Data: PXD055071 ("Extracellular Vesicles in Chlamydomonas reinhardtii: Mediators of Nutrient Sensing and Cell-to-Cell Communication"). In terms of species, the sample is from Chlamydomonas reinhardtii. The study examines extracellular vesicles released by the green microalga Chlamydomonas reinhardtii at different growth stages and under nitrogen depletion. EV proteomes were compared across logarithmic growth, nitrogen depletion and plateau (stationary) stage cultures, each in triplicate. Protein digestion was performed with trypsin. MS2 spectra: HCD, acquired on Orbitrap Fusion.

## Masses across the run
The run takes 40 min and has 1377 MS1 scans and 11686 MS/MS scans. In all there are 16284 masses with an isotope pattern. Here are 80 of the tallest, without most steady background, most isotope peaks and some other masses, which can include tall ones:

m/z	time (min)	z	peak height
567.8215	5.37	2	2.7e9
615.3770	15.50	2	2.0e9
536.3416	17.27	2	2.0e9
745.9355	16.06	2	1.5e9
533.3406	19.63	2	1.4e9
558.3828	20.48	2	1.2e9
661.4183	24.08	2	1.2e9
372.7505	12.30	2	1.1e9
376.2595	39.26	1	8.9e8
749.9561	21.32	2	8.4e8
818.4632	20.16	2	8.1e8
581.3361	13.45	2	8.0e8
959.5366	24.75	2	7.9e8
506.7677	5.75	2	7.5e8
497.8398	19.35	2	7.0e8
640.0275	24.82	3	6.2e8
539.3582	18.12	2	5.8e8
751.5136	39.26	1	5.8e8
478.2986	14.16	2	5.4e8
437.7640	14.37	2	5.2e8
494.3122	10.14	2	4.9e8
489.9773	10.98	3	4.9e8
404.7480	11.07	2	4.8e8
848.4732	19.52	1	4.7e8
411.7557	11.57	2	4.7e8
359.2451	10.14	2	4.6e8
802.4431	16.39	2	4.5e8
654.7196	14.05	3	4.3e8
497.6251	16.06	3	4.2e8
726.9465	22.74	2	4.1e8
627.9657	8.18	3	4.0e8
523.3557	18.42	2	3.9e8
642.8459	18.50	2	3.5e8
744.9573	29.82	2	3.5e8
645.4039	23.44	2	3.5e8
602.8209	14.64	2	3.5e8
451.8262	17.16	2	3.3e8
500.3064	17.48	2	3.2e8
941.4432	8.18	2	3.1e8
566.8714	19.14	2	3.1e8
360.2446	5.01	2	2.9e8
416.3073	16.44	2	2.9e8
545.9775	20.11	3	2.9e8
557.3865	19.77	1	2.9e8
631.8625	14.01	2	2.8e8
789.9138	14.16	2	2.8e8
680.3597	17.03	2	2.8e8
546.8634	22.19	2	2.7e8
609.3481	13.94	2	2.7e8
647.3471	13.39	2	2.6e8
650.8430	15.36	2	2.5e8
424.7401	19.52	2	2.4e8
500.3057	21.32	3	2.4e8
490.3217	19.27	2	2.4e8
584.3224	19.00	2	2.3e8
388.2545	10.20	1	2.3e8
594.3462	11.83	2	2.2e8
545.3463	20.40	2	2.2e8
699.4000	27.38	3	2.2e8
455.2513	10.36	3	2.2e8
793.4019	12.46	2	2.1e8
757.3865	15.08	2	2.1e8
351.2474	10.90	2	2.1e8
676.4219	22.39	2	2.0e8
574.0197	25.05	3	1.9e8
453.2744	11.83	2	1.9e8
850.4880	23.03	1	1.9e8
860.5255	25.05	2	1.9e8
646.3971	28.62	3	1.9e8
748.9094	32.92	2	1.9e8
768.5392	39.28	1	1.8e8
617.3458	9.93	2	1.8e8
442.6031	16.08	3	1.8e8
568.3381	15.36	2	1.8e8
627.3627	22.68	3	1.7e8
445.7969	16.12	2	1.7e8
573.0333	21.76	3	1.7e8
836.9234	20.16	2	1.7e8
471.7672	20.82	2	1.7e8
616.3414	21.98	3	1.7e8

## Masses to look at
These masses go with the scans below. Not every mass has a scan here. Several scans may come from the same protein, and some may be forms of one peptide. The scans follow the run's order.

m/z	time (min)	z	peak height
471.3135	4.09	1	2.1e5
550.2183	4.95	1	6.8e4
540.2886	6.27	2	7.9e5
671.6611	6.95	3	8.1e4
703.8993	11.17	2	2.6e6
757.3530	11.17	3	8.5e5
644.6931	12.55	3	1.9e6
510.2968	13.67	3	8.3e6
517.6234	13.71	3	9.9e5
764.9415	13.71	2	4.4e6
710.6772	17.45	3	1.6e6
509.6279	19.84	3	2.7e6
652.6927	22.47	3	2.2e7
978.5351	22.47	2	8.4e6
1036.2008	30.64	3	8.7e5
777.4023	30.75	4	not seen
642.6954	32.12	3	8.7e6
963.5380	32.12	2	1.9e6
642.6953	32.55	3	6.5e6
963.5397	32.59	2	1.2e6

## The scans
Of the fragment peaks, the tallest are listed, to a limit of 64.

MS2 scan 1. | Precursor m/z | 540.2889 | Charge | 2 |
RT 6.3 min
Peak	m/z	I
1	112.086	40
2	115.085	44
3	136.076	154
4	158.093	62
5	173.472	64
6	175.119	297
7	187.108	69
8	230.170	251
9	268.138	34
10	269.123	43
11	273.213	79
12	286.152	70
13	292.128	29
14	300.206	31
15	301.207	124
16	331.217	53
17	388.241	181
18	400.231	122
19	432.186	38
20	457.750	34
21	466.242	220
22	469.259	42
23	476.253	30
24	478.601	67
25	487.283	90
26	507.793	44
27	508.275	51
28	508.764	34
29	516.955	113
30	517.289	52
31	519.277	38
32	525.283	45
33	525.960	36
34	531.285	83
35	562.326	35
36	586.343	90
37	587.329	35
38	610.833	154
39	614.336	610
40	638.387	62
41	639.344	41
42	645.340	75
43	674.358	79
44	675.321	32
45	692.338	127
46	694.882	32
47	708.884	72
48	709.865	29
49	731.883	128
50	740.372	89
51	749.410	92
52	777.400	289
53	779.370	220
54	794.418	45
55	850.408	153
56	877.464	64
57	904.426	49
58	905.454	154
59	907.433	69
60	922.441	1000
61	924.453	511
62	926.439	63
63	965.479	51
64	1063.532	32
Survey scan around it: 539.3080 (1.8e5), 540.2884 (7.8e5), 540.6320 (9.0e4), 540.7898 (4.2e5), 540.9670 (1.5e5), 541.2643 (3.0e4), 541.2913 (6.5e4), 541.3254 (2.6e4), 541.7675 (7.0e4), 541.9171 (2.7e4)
Interpreted peaks: 175.119 (y1 +R) | 466.242 (y3 +YQ) | 692.338 (y5 +PE) | 779.370 (y6 +S) | 301.207 (b1 +(tmt)-A) | 388.241 (b2 +S) | 614.336 (b4 +PE) | 777.400 (b5 +Y) | 905.454 (b6 +Q) | 158.093 (y1-17) | 286.152 (y2-17) | 273.213 (a1) | 586.343 (a4) | 877.464 (a6) | 531.285 (parent-18^2+) | 112.086 (R-17 immonium) | 136.076 (Y immonium) | 230.170 (whole tag)
Assignment: (tmt)-ASPEYQR, probability 0.90
Source protein: MI domain-containing protein (CHLRE_06g259800v5, A0A2K3DML4)

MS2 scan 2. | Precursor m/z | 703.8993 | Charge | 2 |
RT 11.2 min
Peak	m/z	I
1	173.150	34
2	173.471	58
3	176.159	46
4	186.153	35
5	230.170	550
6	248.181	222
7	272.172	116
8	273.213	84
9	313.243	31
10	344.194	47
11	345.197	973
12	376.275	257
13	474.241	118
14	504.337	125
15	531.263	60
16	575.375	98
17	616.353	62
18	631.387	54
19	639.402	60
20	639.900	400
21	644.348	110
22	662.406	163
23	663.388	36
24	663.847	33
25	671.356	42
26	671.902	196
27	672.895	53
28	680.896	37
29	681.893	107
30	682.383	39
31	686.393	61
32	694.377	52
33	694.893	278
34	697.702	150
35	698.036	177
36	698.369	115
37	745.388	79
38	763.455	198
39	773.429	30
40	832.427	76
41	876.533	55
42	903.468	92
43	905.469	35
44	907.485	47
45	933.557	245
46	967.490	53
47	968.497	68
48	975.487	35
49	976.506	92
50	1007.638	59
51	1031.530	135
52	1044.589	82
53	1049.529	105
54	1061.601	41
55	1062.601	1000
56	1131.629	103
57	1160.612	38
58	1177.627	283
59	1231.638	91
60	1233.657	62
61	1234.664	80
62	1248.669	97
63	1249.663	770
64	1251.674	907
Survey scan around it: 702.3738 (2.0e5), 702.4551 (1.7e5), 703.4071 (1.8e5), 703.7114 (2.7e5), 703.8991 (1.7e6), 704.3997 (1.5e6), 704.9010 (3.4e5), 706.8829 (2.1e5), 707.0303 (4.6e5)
Interpreted peaks: 376.275 (y1 +K(tmt)) | 504.337 (y2 +Q) | 575.375 (y3 +A) | 662.406 (y4 +S) | 763.455 (y5 +T) | 876.533 (y6 +L) | 933.557 (y7 +G) | 1062.601 (y8 +E) | 345.197 (b1 +(tmt)-N(deam)) | 474.241 (b2 +E) | 531.263 (b3 +G) | 644.348 (b4 +L) | 745.388 (b5 +T) | 832.427 (b6 +S) | 903.468 (b7 +A) | 1031.530 (b8 +Q) | 1044.589 (y8-18) | 616.353 (a4) | 694.893 (parent-18^2+) | 230.170 (whole tag)
Assignment: (tmt)-N(deam)EGLTSAQK(tmt), probability 0.99
Source protein: Calcium-transporting ATPase (CHLRE_02g145100v5, A0A2K3E3U6)

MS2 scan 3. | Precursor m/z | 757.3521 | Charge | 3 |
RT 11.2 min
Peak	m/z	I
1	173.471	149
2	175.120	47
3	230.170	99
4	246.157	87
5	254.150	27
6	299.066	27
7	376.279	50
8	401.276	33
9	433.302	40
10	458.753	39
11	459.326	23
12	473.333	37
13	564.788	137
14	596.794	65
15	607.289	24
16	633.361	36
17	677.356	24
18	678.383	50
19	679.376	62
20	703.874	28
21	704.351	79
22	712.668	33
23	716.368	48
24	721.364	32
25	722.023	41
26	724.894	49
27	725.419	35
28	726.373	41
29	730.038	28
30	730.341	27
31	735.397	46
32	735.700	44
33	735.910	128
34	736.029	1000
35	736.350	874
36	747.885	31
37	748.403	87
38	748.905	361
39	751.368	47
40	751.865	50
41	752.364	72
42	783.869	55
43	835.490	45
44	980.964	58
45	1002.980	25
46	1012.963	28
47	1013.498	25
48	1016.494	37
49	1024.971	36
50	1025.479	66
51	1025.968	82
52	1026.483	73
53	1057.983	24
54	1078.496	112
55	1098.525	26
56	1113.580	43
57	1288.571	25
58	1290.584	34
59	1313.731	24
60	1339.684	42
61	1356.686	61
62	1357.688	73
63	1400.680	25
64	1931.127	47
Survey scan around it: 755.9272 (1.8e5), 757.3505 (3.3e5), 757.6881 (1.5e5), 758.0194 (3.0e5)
Interpreted peaks: 175.120 (y1 +R) | 246.157 (y2 +A) | 607.289 (y5 +MTE) | 704.351 (y6 +P) | 1078.496 (y10) | 1290.584 (y12 +PD) | 677.356 (b4) | 596.794 (b8^2+) | 783.869 (b12^2+) | 1012.963 (b16^2+) | 736.029 (parent-64^3+) | 751.368 (parent-18^3+)
Assignment: (tmt)-C(cam)SSLM(ox)RPDGSTEPMTEAR, probability 0.90
Source protein: Calcium-transporting ATPase (CHLRE_02g145100v5, A0A2K3E3U6)

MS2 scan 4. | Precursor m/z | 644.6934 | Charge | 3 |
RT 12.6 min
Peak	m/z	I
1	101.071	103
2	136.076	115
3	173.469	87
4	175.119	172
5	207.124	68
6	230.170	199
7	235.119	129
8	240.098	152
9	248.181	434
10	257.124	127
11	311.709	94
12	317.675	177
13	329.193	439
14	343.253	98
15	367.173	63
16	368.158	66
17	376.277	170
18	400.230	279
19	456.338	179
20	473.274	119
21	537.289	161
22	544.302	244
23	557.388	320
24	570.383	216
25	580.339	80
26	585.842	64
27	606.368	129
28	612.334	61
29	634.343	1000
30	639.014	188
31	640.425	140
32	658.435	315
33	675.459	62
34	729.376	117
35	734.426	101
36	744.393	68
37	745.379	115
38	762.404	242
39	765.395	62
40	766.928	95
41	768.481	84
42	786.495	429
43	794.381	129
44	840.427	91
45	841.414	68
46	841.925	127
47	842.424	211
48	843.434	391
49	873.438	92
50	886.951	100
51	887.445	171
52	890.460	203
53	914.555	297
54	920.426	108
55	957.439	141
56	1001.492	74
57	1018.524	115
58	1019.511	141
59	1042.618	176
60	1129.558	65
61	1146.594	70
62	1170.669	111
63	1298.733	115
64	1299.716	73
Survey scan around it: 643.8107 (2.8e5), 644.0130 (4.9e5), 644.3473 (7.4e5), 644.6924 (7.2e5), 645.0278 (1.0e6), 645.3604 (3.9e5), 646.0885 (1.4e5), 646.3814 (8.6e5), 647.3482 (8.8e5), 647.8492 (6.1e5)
Interpreted peaks: 175.119 (y1 +R) | 329.193 (y3 +PG) | 400.230 (y4 +A) | 537.289 (y5 +H) | 634.343 (y6 +P) | 317.675 (y6^2+) | 762.404 (y7 +Q) | 890.460 (y8 +Q) | 1018.524 (y9 +Q) | 343.253 (b1 +(tmt)-L) | 456.338 (b2 +L) | 557.388 (b3 +T) | 658.435 (b4 +T) | 786.495 (b5 +Q) | 914.555 (b6 +Q) | 1042.618 (b7 +Q) | 1170.669 (b8 +Q) | 1298.733 (b9 +Q) | 766.928 (b11^2+ +PH) | 745.379 (y7-17) | 873.438 (y8-17) | 1001.492 (y9-17) | 1129.558 (y10-17) | 640.425 (b4-18) | 768.481 (b5-18) | 639.014 (parent-17^3+) | 207.124 (int. PH-28) | 235.119 (int. PH) | 257.124 (int. QQ) | 101.071 (Q immonium) | 230.170 (whole tag)
Assignment: (tmt)-LLTTQQQQQPHAPGR, probability 0.99
Source protein: Vta1/callose synthase N-terminal domain-containing protein (CHLRE_03g145227v5, A0A2K3DVA8)

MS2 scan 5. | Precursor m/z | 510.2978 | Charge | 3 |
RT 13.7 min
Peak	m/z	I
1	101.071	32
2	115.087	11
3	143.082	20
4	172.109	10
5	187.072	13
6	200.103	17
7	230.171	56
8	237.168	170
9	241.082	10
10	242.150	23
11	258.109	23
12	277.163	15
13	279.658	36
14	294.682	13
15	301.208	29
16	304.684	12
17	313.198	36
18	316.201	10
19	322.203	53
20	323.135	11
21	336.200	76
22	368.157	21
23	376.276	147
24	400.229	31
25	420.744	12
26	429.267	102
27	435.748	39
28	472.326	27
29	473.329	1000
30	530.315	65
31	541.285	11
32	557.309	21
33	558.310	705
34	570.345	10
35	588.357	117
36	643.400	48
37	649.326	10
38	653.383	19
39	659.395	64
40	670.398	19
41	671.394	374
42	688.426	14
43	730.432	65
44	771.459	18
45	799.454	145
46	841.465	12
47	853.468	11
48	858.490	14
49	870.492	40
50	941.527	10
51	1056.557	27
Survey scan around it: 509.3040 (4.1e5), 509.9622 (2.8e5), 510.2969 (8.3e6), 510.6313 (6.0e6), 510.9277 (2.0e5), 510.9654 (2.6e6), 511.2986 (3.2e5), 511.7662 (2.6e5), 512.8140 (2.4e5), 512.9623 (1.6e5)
Interpreted peaks: 376.276 (y1 +K(tmt)) | 473.329 (y2 +P) | 237.168 (y2^2+) | 588.357 (y3 +D) | 294.682 (y3^2+) | 659.395 (y4 +A) | 730.432 (y5 +A) | 858.490 (y6 +Q) | 301.208 (b1 +(tmt)-A) | 429.267 (b2 +Q) | 558.310 (b3 +E) | 671.394 (b4 +I) | 799.454 (b5 +Q) | 870.492 (b6 +A) | 941.527 (b7 +A) | 1056.557 (b8 +D) | 570.345 (y3-18) | 841.465 (y6-17) | 420.744 (y6-18^2+) | 541.285 (b3-17) | 653.383 (b4-18) | 853.468 (b6-17) | 530.315 (a3) | 643.400 (a4) | 771.459 (a5) | 115.087 (int. AA-28) | 143.082 (int. AA) | 172.109 (int. QA-28) | 187.072 (int. AD) | 200.103 (int. QA) | 242.150 (int. IQ) | 258.109 (int. QE) | 101.071 (Q immonium) | 230.171 (whole tag)
Assignment: (tmt)-AQEIQAADPK(tmt), probability 0.99
Source protein: Vta1/callose synthase N-terminal domain-containing protein (CHLRE_03g145227v5, A0A2K3DVA8)

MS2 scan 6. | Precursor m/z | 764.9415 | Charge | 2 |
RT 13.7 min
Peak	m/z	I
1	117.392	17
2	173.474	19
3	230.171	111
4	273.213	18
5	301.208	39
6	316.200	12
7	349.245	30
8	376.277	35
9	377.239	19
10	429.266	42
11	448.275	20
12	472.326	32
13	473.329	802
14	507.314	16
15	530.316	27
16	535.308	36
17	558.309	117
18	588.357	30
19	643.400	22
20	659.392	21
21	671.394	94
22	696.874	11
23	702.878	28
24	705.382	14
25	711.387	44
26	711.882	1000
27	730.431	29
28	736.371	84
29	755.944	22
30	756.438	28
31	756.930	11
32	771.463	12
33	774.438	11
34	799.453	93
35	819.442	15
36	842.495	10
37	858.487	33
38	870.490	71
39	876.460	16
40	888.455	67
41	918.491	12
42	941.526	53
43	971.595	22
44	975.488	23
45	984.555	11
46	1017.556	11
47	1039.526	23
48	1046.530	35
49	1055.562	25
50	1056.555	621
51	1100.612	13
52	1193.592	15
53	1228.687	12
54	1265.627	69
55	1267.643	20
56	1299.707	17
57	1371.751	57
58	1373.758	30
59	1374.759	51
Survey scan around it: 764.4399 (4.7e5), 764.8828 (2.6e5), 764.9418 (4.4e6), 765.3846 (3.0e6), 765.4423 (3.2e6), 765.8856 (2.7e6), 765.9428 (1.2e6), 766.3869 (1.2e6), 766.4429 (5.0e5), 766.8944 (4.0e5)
Same neutral mass as scan 5, at another charge and at about the same time. Recurring here: scan 5's b7, b8, y1, y2, y3, y4, y5 and y6.
Interpreted peaks: 376.277 (y1 +K(tmt)) | 473.329 (y2 +P) | 588.357 (y3 +D) | 659.392 (y4 +A) | 730.431 (y5 +A) | 858.487 (y6 +Q) | 1100.612 (y8 +EI) | 301.208 (b1 +(tmt)-A) | 429.266 (b2 +Q) | 558.309 (b3 +E) | 671.394 (b4 +I) | 799.453 (b5 +Q) | 870.490 (b6 +A) | 941.526 (b7 +A) | 1056.555 (b8 +D) | 1039.526 (b8-17) | 273.213 (a1) | 530.316 (a3) | 643.400 (a4) | 771.463 (a5) | 842.495 (a6) | 230.171 (whole tag)
Assignment: (tmt)-AQEIQAADPK(tmt), probability 0.99
Source protein: Vta1/callose synthase N-terminal domain-containing protein (CHLRE_03g145227v5, A0A2K3DVA8)

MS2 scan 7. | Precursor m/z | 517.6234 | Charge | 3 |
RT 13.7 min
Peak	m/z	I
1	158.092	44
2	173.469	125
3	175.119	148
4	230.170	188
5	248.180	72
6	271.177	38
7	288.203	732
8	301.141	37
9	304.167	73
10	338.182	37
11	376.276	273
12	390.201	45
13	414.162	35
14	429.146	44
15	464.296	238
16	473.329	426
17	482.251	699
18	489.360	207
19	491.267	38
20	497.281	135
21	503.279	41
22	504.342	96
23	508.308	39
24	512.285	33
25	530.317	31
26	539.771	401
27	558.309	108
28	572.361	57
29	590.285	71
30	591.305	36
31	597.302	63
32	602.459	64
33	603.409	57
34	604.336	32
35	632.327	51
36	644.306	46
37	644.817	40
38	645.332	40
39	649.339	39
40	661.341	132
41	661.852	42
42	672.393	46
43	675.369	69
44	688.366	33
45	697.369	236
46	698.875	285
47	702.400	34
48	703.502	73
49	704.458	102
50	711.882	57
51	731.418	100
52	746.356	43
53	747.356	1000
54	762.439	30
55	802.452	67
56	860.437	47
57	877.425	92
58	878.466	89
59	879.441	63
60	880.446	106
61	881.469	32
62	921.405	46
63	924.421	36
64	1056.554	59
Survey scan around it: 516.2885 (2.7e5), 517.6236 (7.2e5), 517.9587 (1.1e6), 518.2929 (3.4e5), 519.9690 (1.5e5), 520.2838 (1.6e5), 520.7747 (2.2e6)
Interpreted peaks: no assignments
Assignment: unidentified

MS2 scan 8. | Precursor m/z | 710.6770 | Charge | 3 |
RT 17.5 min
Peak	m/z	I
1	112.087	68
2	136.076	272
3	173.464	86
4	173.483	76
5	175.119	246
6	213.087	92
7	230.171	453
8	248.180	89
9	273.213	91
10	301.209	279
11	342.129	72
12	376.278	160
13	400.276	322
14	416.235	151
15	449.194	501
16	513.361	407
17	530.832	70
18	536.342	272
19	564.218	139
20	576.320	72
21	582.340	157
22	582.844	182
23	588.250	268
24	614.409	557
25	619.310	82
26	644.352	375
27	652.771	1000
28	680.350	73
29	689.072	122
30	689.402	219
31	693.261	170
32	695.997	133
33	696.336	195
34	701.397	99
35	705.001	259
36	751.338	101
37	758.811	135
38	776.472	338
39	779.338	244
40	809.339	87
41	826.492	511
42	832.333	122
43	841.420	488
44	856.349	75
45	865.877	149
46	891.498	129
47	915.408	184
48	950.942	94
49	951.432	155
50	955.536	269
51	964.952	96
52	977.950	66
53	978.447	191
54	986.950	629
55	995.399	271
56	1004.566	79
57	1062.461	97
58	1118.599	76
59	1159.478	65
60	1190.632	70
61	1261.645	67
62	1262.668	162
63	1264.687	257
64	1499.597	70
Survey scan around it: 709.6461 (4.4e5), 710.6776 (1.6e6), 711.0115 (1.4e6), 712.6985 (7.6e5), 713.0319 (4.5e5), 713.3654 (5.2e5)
Interpreted peaks: 175.119 (y1 +R) | 449.194 (y3 +C(cam)N) | 564.218 (y4 +D) | 693.261 (y5 +E) | 588.250 (y8^2+ +YYR) | 652.771 (y9^2+ +E) | 758.811 (y11^2+ +PD) | 809.339 (y12^2+ +T) | 865.877 (y13^2+ +L) | 915.408 (y14^2+ +V) | 301.209 (b1 +(tmt)-A) | 400.276 (b2 +V) | 513.361 (b3 +L) | 614.409 (b4 +T) | 826.492 (b6 +PD) | 955.536 (b7 +E) | 1118.599 (b8 +Y) | 841.420 (b12^2+) | 978.447 (b14^2+ +C(cam)N) | 832.333 (y6-17) | 995.399 (y7-17) | 1499.597 (y11-17) | 273.213 (a1) | 705.001 (parent-17^3+) | 213.087 (int. PD) | 342.129 (int. PDE) | 112.087 (R-17 immonium) | 136.076 (Y immonium) | 230.171 (whole tag)
Assignment: (tmt)-AVLTPDEYYREDC(cam)NR, probability 0.99
Source protein: Calcium-transporting ATPase (CHLRE_02g145100v5, A0A2K3E3U6)

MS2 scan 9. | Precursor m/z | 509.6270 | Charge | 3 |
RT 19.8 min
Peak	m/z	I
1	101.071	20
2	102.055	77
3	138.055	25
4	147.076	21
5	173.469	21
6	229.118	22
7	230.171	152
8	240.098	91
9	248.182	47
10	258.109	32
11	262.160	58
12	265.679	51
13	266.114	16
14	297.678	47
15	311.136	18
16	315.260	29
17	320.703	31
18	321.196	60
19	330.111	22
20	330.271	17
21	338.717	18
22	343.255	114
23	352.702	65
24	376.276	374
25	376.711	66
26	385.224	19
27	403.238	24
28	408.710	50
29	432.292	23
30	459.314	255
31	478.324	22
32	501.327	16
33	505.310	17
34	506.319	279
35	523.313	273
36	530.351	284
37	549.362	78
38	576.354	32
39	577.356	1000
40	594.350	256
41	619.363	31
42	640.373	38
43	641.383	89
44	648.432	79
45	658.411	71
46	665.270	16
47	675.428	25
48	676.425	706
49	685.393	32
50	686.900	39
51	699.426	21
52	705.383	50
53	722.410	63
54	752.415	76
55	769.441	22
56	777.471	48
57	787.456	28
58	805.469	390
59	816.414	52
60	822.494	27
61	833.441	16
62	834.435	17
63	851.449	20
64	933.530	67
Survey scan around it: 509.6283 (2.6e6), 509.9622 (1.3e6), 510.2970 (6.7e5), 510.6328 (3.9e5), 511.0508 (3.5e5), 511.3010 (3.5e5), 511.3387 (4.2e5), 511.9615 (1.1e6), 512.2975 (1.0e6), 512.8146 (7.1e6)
Interpreted peaks: 376.276 (y1 +K(tmt)) | 523.313 (y2 +M(ox)) | 262.160 (y2^2+) | 594.350 (y3 +A) | 297.678 (y3^2+) | 722.410 (y4 +Q) | 851.449 (y5 +E) | 343.255 (b1 +(tmt)-L) | 506.319 (b2 +Y) | 577.356 (b3 +A) | 676.425 (b4 +V) | 805.469 (b5 +E) | 933.530 (b6 +Q) | 459.314 (y2-64) | 530.351 (y3-64) | 265.679 (y3-64^2+) | 705.383 (y4-17) | 833.441 (y5-18) | 658.411 (b4-18) | 787.456 (b5-18) | 315.260 (a1) | 478.324 (a2) | 549.362 (a3) | 648.432 (a4) | 777.471 (a5) | 229.118 (int. VE) | 240.098 (int. EQ-18) | 258.109 (int. EQ) | 101.071 (Q immonium) | 102.055 (E immonium) | 230.171 (whole tag)
Assignment: (tmt)-LYAVEQAM(ox)K(tmt), probability 0.99
Source protein: Vta1/callose synthase N-terminal domain-containing protein (CHLRE_03g145227v5, A0A2K3DVA8)

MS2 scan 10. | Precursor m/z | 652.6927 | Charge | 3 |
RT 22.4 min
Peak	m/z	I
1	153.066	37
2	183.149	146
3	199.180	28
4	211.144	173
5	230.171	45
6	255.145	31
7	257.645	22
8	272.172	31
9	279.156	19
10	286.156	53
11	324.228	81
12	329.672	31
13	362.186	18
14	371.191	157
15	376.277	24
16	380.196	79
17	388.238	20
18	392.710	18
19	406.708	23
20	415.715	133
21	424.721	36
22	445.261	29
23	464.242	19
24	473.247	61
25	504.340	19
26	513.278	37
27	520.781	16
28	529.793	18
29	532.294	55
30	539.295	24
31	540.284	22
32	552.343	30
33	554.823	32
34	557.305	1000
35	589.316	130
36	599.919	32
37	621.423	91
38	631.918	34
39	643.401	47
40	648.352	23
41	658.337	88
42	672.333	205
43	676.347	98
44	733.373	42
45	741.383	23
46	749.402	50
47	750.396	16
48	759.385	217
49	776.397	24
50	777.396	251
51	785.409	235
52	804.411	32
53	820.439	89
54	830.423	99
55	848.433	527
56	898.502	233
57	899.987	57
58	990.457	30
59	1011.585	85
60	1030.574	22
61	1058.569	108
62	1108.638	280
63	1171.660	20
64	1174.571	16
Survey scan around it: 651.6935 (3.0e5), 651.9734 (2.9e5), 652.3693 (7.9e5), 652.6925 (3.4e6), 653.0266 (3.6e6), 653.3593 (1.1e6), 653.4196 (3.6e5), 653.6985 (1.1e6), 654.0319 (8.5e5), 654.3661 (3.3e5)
Interpreted peaks: 272.172 (y2 +PR) | 557.305 (y5 +PST) | 279.156 (y5^2+) | 672.333 (y6 +D) | 785.409 (y7 +I) | 898.502 (y8 +L) | 1011.585 (y9 +L) | 1108.638 (y10 +P) | 554.823 (y10^2+) | 820.439 (y17^2+) | 388.238 (b2 +(tmt)-SA) | 445.261 (b3 +G) | 532.294 (b4 +S) | 589.316 (b5 +G) | 676.347 (b6 +S) | 777.396 (b7 +T) | 848.433 (b8 +A) | 1058.569 (b10 +PL) | 1171.660 (b11 +L) | 255.145 (y2-17) | 539.295 (y5-18) | 540.284 (y5-17) | 658.337 (b6-18) | 759.385 (b7-18) | 830.423 (b8-18) | 648.352 (a6) | 749.402 (a7) | 1030.574 (a10) | 183.149 (int. PL-28) | 211.144 (int. PL) | 324.228 (int. PLL) | 552.343 (int. PLLID) | 230.171 (whole tag)
Assignment: (tmt)-SAGSGSTAPLLIDPSTPR, probability 0.99
Source protein: Calcium-transporting ATPase (CHLRE_02g145100v5, A0A2K3E3U6)

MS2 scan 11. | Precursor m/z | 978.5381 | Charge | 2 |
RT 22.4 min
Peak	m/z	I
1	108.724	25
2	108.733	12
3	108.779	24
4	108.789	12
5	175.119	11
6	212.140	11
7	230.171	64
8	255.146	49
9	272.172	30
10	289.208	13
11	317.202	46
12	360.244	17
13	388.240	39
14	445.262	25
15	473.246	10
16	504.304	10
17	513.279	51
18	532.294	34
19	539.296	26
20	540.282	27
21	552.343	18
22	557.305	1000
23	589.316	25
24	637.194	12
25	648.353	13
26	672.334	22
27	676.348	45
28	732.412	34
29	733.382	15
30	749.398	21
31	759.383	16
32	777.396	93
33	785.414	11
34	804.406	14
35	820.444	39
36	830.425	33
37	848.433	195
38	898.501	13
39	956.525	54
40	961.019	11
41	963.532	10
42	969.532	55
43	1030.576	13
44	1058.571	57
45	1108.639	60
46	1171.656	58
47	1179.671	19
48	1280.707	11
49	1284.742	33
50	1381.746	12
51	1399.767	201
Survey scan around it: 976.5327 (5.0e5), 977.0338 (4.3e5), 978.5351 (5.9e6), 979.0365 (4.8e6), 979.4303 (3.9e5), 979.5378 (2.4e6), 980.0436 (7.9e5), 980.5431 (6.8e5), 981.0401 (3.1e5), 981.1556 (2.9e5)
The same neutral mass as scan 10, at another charge and at about the same time. The peaks in common include that scan's b11, y2, y5, y6, y7, y8, y10 and y17^2+.
Interpreted peaks: 175.119 (y1 +R) | 272.172 (y2 +P) | 557.305 (y5 +PST) | 672.334 (y6 +D) | 785.414 (y7 +I) | 898.501 (y8 +L) | 1108.639 (y10 +PL) | 1179.671 (y11 +A) | 820.444 (y17^2+) | 317.202 (b1 +(tmt)-S) | 388.240 (b2 +A) | 445.262 (b3 +G) | 532.294 (b4 +S) | 589.316 (b5 +G) | 676.348 (b6 +S) | 777.396 (b7 +T) | 848.433 (b8 +A) | 1058.571 (b10 +PL) | 1171.656 (b11 +L) | 1284.742 (b12 +I) | 1399.767 (b13 +D) | 255.146 (y2-17) | 539.296 (y5-18) | 540.282 (y5-17) | 759.383 (b7-18) | 830.425 (b8-18) | 1381.746 (b13-18) | 289.208 (a1) | 360.244 (a2) | 648.353 (a6) | 749.398 (a7) | 1030.576 (a10) | 969.532 (parent-18^2+) | 552.343 (int. PLLID) | 230.171 (whole tag)
Assignment: (tmt)-SAGSGSTAPLLIDPSTPR, probability 0.99
Source protein: Calcium-transporting ATPase (CHLRE_02g145100v5, A0A2K3E3U6)

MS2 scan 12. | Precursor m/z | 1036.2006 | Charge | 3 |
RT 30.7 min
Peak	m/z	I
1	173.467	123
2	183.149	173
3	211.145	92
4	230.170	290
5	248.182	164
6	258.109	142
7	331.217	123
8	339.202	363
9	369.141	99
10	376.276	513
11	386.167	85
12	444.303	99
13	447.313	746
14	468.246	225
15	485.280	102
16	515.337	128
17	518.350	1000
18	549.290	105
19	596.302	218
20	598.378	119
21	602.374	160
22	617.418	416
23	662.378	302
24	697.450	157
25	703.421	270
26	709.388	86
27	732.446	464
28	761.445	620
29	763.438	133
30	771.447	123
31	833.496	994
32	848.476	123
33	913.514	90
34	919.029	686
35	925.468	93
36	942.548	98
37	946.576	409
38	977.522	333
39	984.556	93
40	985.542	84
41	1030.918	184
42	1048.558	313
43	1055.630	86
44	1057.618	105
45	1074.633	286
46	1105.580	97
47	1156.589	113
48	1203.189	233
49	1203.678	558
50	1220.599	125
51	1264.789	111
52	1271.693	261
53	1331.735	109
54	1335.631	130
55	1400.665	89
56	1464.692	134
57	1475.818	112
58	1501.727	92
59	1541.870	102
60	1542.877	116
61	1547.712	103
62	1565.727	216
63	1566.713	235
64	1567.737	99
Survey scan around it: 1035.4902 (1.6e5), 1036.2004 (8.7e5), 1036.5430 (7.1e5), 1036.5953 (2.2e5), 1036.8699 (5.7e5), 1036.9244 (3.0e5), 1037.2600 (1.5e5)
Interpreted peaks: 376.276 (y1 +K(tmt)) | 447.313 (y2 +A) | 518.350 (y3 +A) | 617.418 (y4 +V) | 732.446 (y5 +D) | 833.496 (y6 +T) | 946.576 (y7 +L) | 1074.633 (y8 +Q) | 1203.678 (y9 +E) | 1331.735 (y10 +Q) | 1541.870 (y12 +PL) | 771.447 (y12^2+) | 331.217 (b1 +(tmt)-T) | 549.290 (b3 +M(ox)A) | 662.378 (b4 +L) | 761.445 (b5 +V) | 848.476 (b6 +S) | 977.522 (b7 +E) | 1048.558 (b8 +A) | 1105.580 (b9 +G) | 1220.599 (b10 +D) | 1335.631 (b11 +D) | 1464.692 (b12 +E) | 1565.727 (b13 +T) | 1057.618 (y8-17) | 598.378 (b4-64) | 697.450 (b5-64) | 913.514 (b7-64) | 984.556 (b8-64) | 1501.727 (b13-64) | 1547.712 (b13-18) | 183.149 (int. PL-28) | 211.145 (int. PL) | 258.109 (int. QE) | 339.202 (int. PLQ) | 386.167 (int. QEQ) | 468.246 (int. PLQE) | 596.302 (int. PLQEQ) | 709.388 (int. PLQEQL) | 230.170 (whole tag) | 1542.877 (y12 isotope)
Assignment: (tmt)-TM(ox)ALVSEAGDDETPLQEQLTDVAAK(tmt), probability 0.99
Source protein: Calcium-transporting ATPase (CHLRE_02g145100v5, A0A2K3E3U6)

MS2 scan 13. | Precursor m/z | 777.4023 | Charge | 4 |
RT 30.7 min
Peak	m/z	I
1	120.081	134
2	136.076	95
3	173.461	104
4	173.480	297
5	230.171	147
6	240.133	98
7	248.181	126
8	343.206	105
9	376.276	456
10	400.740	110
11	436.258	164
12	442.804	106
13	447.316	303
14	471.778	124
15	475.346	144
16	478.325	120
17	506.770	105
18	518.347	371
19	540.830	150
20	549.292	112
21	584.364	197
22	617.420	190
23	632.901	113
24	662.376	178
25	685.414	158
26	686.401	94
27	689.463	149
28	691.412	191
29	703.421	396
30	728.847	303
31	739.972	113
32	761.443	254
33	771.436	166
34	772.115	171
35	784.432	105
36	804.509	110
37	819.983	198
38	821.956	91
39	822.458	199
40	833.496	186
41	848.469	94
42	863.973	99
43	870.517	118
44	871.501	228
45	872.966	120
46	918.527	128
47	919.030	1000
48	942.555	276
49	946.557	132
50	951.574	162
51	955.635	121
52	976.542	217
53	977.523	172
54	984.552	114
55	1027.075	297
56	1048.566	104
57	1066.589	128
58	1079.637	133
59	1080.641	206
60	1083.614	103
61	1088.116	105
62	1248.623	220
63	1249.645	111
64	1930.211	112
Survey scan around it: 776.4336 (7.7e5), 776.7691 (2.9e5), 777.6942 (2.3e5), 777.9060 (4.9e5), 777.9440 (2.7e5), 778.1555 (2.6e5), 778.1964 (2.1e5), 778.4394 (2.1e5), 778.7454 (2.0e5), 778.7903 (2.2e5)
Same neutral mass as scan 12, at another charge and at about the same time. Shared peaks include scan 12's b7, b8, y1, y2, y3, y4, y6 and y12^2+.
Interpreted peaks: 376.276 (y1 +K(tmt)) | 447.316 (y2 +A) | 518.347 (y3 +A) | 617.420 (y4 +V) | 833.496 (y6 +TD) | 771.436 (y12^2+) | 821.956 (y13^2+ +T) | 549.292 (b3 +(tmt)-TM(ox)A) | 662.376 (b4 +L) | 761.443 (b5 +V) | 848.469 (b6 +S) | 977.523 (b7 +E) | 1048.566 (b8 +A) | 984.552 (b8-64) | 230.171 (whole tag)
Assignment: (tmt)-TM(ox)ALVSEAGDDETPLQEQLTDVAAK(tmt), probability 0.99
Source protein: Calcium-transporting ATPase (CHLRE_02g145100v5, A0A2K3E3U6)

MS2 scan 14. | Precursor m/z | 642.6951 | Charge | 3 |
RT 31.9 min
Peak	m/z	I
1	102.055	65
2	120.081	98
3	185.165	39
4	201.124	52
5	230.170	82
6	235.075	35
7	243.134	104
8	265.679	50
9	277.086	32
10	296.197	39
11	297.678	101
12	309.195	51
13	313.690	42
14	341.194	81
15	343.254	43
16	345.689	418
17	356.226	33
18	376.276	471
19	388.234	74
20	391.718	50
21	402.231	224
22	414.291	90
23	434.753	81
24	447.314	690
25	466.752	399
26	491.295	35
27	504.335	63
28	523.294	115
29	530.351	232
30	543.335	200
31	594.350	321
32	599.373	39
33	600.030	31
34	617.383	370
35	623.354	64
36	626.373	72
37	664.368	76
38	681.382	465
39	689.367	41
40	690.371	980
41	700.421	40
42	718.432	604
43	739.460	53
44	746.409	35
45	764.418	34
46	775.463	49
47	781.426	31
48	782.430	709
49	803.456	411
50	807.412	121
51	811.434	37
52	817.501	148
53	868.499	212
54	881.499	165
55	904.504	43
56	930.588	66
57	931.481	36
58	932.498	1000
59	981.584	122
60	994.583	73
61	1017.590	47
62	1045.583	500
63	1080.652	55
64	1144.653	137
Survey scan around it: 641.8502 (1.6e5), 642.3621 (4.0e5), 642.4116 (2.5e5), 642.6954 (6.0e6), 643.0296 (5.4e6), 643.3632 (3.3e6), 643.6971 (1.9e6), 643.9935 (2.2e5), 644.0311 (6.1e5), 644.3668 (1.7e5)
Interpreted peaks: 376.276 (y1 +K(tmt)) | 447.314 (y2 +A) | 594.350 (y3 +M(ox)) | 297.678 (y3^2+) | 681.382 (y4 +S) | 341.194 (y4^2+) | 782.430 (y5 +T) | 391.718 (y5^2+) | 881.499 (y6 +V) | 994.583 (y7 +L) | 343.254 (b1 +(tmt)-L) | 414.291 (b2 +A) | 543.335 (b3 +E) | 690.371 (b4 +M(ox)) | 803.456 (b5 +I) | 932.498 (b6 +E) | 1045.583 (b7 +L) | 1144.653 (b8 +V) | 530.351 (y3-64) | 265.679 (y3-64^2+) | 617.383 (y4-64) | 309.195 (y4-64^2+) | 718.432 (y5-64) | 764.418 (y5-18) | 817.501 (y6-64) | 930.588 (y7-64) | 626.373 (b4-64) | 739.460 (b5-64) | 868.499 (b6-64) | 981.584 (b7-64) | 1080.652 (b8-64) | 775.463 (a5) | 904.504 (a6) | 1017.590 (a7) | 201.124 (int. VT) | 235.075 (int. SM(ox)) | 243.134 (int. IE) | 277.086 (int. EM(ox)) | 102.055 (E immonium) | 230.170 (whole tag)
Assignment: (tmt)-LAEM(ox)IELVTSM(ox)AK(tmt), probability 0.99
Source protein: Calcium-transporting ATPase (CHLRE_02g145100v5, A0A2K3E3U6)

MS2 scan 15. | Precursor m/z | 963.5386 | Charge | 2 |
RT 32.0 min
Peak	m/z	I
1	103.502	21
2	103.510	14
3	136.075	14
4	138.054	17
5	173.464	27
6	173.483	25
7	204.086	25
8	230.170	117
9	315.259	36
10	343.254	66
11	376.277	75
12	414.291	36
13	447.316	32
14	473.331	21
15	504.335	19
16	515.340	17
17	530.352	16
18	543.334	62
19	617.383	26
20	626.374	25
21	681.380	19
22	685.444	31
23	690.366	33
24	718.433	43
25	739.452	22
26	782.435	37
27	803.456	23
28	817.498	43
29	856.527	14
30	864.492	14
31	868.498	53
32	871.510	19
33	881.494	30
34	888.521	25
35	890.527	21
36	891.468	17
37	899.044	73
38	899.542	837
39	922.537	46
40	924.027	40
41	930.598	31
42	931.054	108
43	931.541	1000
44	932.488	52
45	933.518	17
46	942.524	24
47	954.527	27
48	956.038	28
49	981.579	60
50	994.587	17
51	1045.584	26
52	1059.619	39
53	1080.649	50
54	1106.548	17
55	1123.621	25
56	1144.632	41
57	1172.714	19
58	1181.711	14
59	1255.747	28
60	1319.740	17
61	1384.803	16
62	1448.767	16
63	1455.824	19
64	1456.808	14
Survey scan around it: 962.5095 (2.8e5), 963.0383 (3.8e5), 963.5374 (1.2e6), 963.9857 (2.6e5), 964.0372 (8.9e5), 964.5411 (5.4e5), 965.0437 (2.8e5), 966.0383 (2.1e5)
The same neutral mass as scan 14, at another charge and at about the same time. The peaks in common include that scan's b7, b8, y1, y2, y4, y5, y6 and y7.
Interpreted peaks: 376.277 (y1 +K(tmt)) | 447.316 (y2 +A) | 681.380 (y4 +SM(ox)) | 782.435 (y5 +T) | 881.494 (y6 +V) | 994.587 (y7 +L) | 1123.621 (y8 +E) | 343.254 (b1 +(tmt)-L) | 414.291 (b2 +A) | 543.334 (b3 +E) | 690.366 (b4 +M(ox)) | 803.456 (b5 +I) | 932.488 (b6 +E) | 1045.584 (b7 +L) | 1144.632 (b8 +V) | 530.352 (y3-64) | 617.383 (y4-64) | 718.433 (y5-64) | 817.498 (y6-64) | 1059.619 (y8-64) | 1172.714 (y9-64) | 1319.740 (y10-64) | 626.374 (b4-64) | 739.452 (b5-64) | 868.498 (b6-64) | 981.579 (b7-64) | 1080.649 (b8-64) | 315.259 (a1) | 515.340 (a3) | 931.541 (parent-64^2+) | 954.527 (parent-18^2+) | 230.170 (whole tag)
Assignment: (tmt)-LAEM(ox)IELVTSM(ox)AK(tmt), probability 0.99
Source protein: Calcium-transporting ATPase (CHLRE_02g145100v5, A0A2K3E3U6)

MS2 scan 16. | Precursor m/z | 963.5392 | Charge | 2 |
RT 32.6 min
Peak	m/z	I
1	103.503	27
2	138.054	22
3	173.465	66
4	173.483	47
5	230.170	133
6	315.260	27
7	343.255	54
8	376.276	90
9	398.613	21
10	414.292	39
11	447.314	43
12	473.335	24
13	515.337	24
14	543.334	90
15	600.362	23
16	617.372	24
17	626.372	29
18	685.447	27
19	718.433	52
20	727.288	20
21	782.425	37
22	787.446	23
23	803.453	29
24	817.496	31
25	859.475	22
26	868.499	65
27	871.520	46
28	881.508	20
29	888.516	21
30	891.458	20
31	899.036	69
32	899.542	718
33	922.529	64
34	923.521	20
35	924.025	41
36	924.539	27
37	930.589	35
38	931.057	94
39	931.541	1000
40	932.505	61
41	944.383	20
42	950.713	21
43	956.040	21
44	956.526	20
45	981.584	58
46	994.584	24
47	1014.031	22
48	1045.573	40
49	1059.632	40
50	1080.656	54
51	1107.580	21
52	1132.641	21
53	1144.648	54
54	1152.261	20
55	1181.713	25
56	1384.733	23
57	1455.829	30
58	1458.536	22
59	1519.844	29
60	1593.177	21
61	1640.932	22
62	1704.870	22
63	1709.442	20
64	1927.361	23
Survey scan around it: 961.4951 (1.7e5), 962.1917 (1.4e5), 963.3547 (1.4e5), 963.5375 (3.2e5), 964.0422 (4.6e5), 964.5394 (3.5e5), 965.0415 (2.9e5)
The same neutral mass as scan 14, at another charge. Recurring here: scan 14's b6, b7, b8, y1, y2, y5, y6 and y7.
Interpreted peaks: 376.276 (y1 +K(tmt)) | 447.314 (y2 +A) | 782.425 (y5 +TSM(ox)) | 881.508 (y6 +V) | 994.584 (y7 +L) | 343.255 (b1 +(tmt)-L) | 414.292 (b2 +A) | 543.334 (b3 +E) | 803.453 (b5 +M(ox)I) | 932.505 (b6 +E) | 1045.573 (b7 +L) | 1144.648 (b8 +V) | 718.433 (y5-64) | 817.496 (y6-64) | 930.589 (y7-64) | 1059.632 (y8-64) | 626.372 (b4-64) | 868.499 (b6-64) | 981.584 (b7-64) | 1080.656 (b8-64) | 315.260 (a1) | 515.337 (a3) | 931.541 (parent-64^2+) | 230.170 (whole tag)
Assignment: (tmt)-LAEM(ox)IELVTSM(ox)AK(tmt), probability 0.99
Source protein: Calcium-transporting ATPase (CHLRE_02g145100v5, A0A2K3E3U6)

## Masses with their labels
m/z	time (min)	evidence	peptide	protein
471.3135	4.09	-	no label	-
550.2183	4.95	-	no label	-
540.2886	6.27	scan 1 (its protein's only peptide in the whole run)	(tmt)-ASPEYQR	MI domain-containing protein (A0A2K3DML4) (rests on one peptide)
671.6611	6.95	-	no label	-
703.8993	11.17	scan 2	(tmt)-N(deam)EGLTSAQK(tmt)	Calcium-transporting ATPase (A0A2K3E3U6)
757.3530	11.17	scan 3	(tmt)-C(cam)SSLM(ox)RPDGSTEPMTEAR	Calcium-transporting ATPase (A0A2K3E3U6)
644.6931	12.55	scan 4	(tmt)-LLTTQQQQQPHAPGR	Vta1/callose synthase N-terminal domain-containing protein (A0A2K3DVA8)
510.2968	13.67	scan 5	(tmt)-AQEIQAADPK(tmt)	Vta1/callose synthase N-terminal domain-containing protein (A0A2K3DVA8)
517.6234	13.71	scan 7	no label	-
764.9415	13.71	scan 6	(tmt)-AQEIQAADPK(tmt)	Vta1/callose synthase N-terminal domain-containing protein (A0A2K3DVA8)
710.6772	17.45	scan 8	(tmt)-AVLTPDEYYREDC(cam)NR	Calcium-transporting ATPase (A0A2K3E3U6)
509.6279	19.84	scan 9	(tmt)-LYAVEQAM(ox)K(tmt)	Vta1/callose synthase N-terminal domain-containing protein (A0A2K3DVA8)
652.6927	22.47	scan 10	(tmt)-SAGSGSTAPLLIDPSTPR	Calcium-transporting ATPase (A0A2K3E3U6)
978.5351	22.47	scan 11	(tmt)-SAGSGSTAPLLIDPSTPR	Calcium-transporting ATPase (A0A2K3E3U6)
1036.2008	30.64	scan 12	(tmt)-TM(ox)ALVSEAGDDETPLQEQLTDVAAK(tmt)	Calcium-transporting ATPase (A0A2K3E3U6)
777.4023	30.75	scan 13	(tmt)-TM(ox)ALVSEAGDDETPLQEQLTDVAAK(tmt)	Calcium-transporting ATPase (A0A2K3E3U6)
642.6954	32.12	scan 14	(tmt)-LAEM(ox)IELVTSM(ox)AK(tmt)	Calcium-transporting ATPase (A0A2K3E3U6)
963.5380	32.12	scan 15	(tmt)-LAEM(ox)IELVTSM(ox)AK(tmt)	Calcium-transporting ATPase (A0A2K3E3U6)
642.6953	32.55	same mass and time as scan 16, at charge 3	(tmt)-LAEM(ox)IELVTSM(ox)AK(tmt)	Calcium-transporting ATPase (A0A2K3E3U6)
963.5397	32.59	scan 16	(tmt)-LAEM(ox)IELVTSM(ox)AK(tmt)	Calcium-transporting ATPase (A0A2K3E3U6)

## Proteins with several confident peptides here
- Scans 2, 3, 8, 10, 11, 12, 13, 14, 15 and 16: 6 peptides of Calcium-transporting ATPase (CHLRE_02g145100v5, A0A2K3E3U6). These scans cover residues 259-283, 510-540, 844-858, 929-937 and 1165-1182 of its 1184 residues.
- Scans 4, 5, 6 and 9: 3 peptides of Vta1/callose synthase N-terminal domain-containing protein (CHLRE_03g145227v5, A0A2K3DVA8). These scans cover residues 21-30, 37-45 and 592-606 of its 607 residues.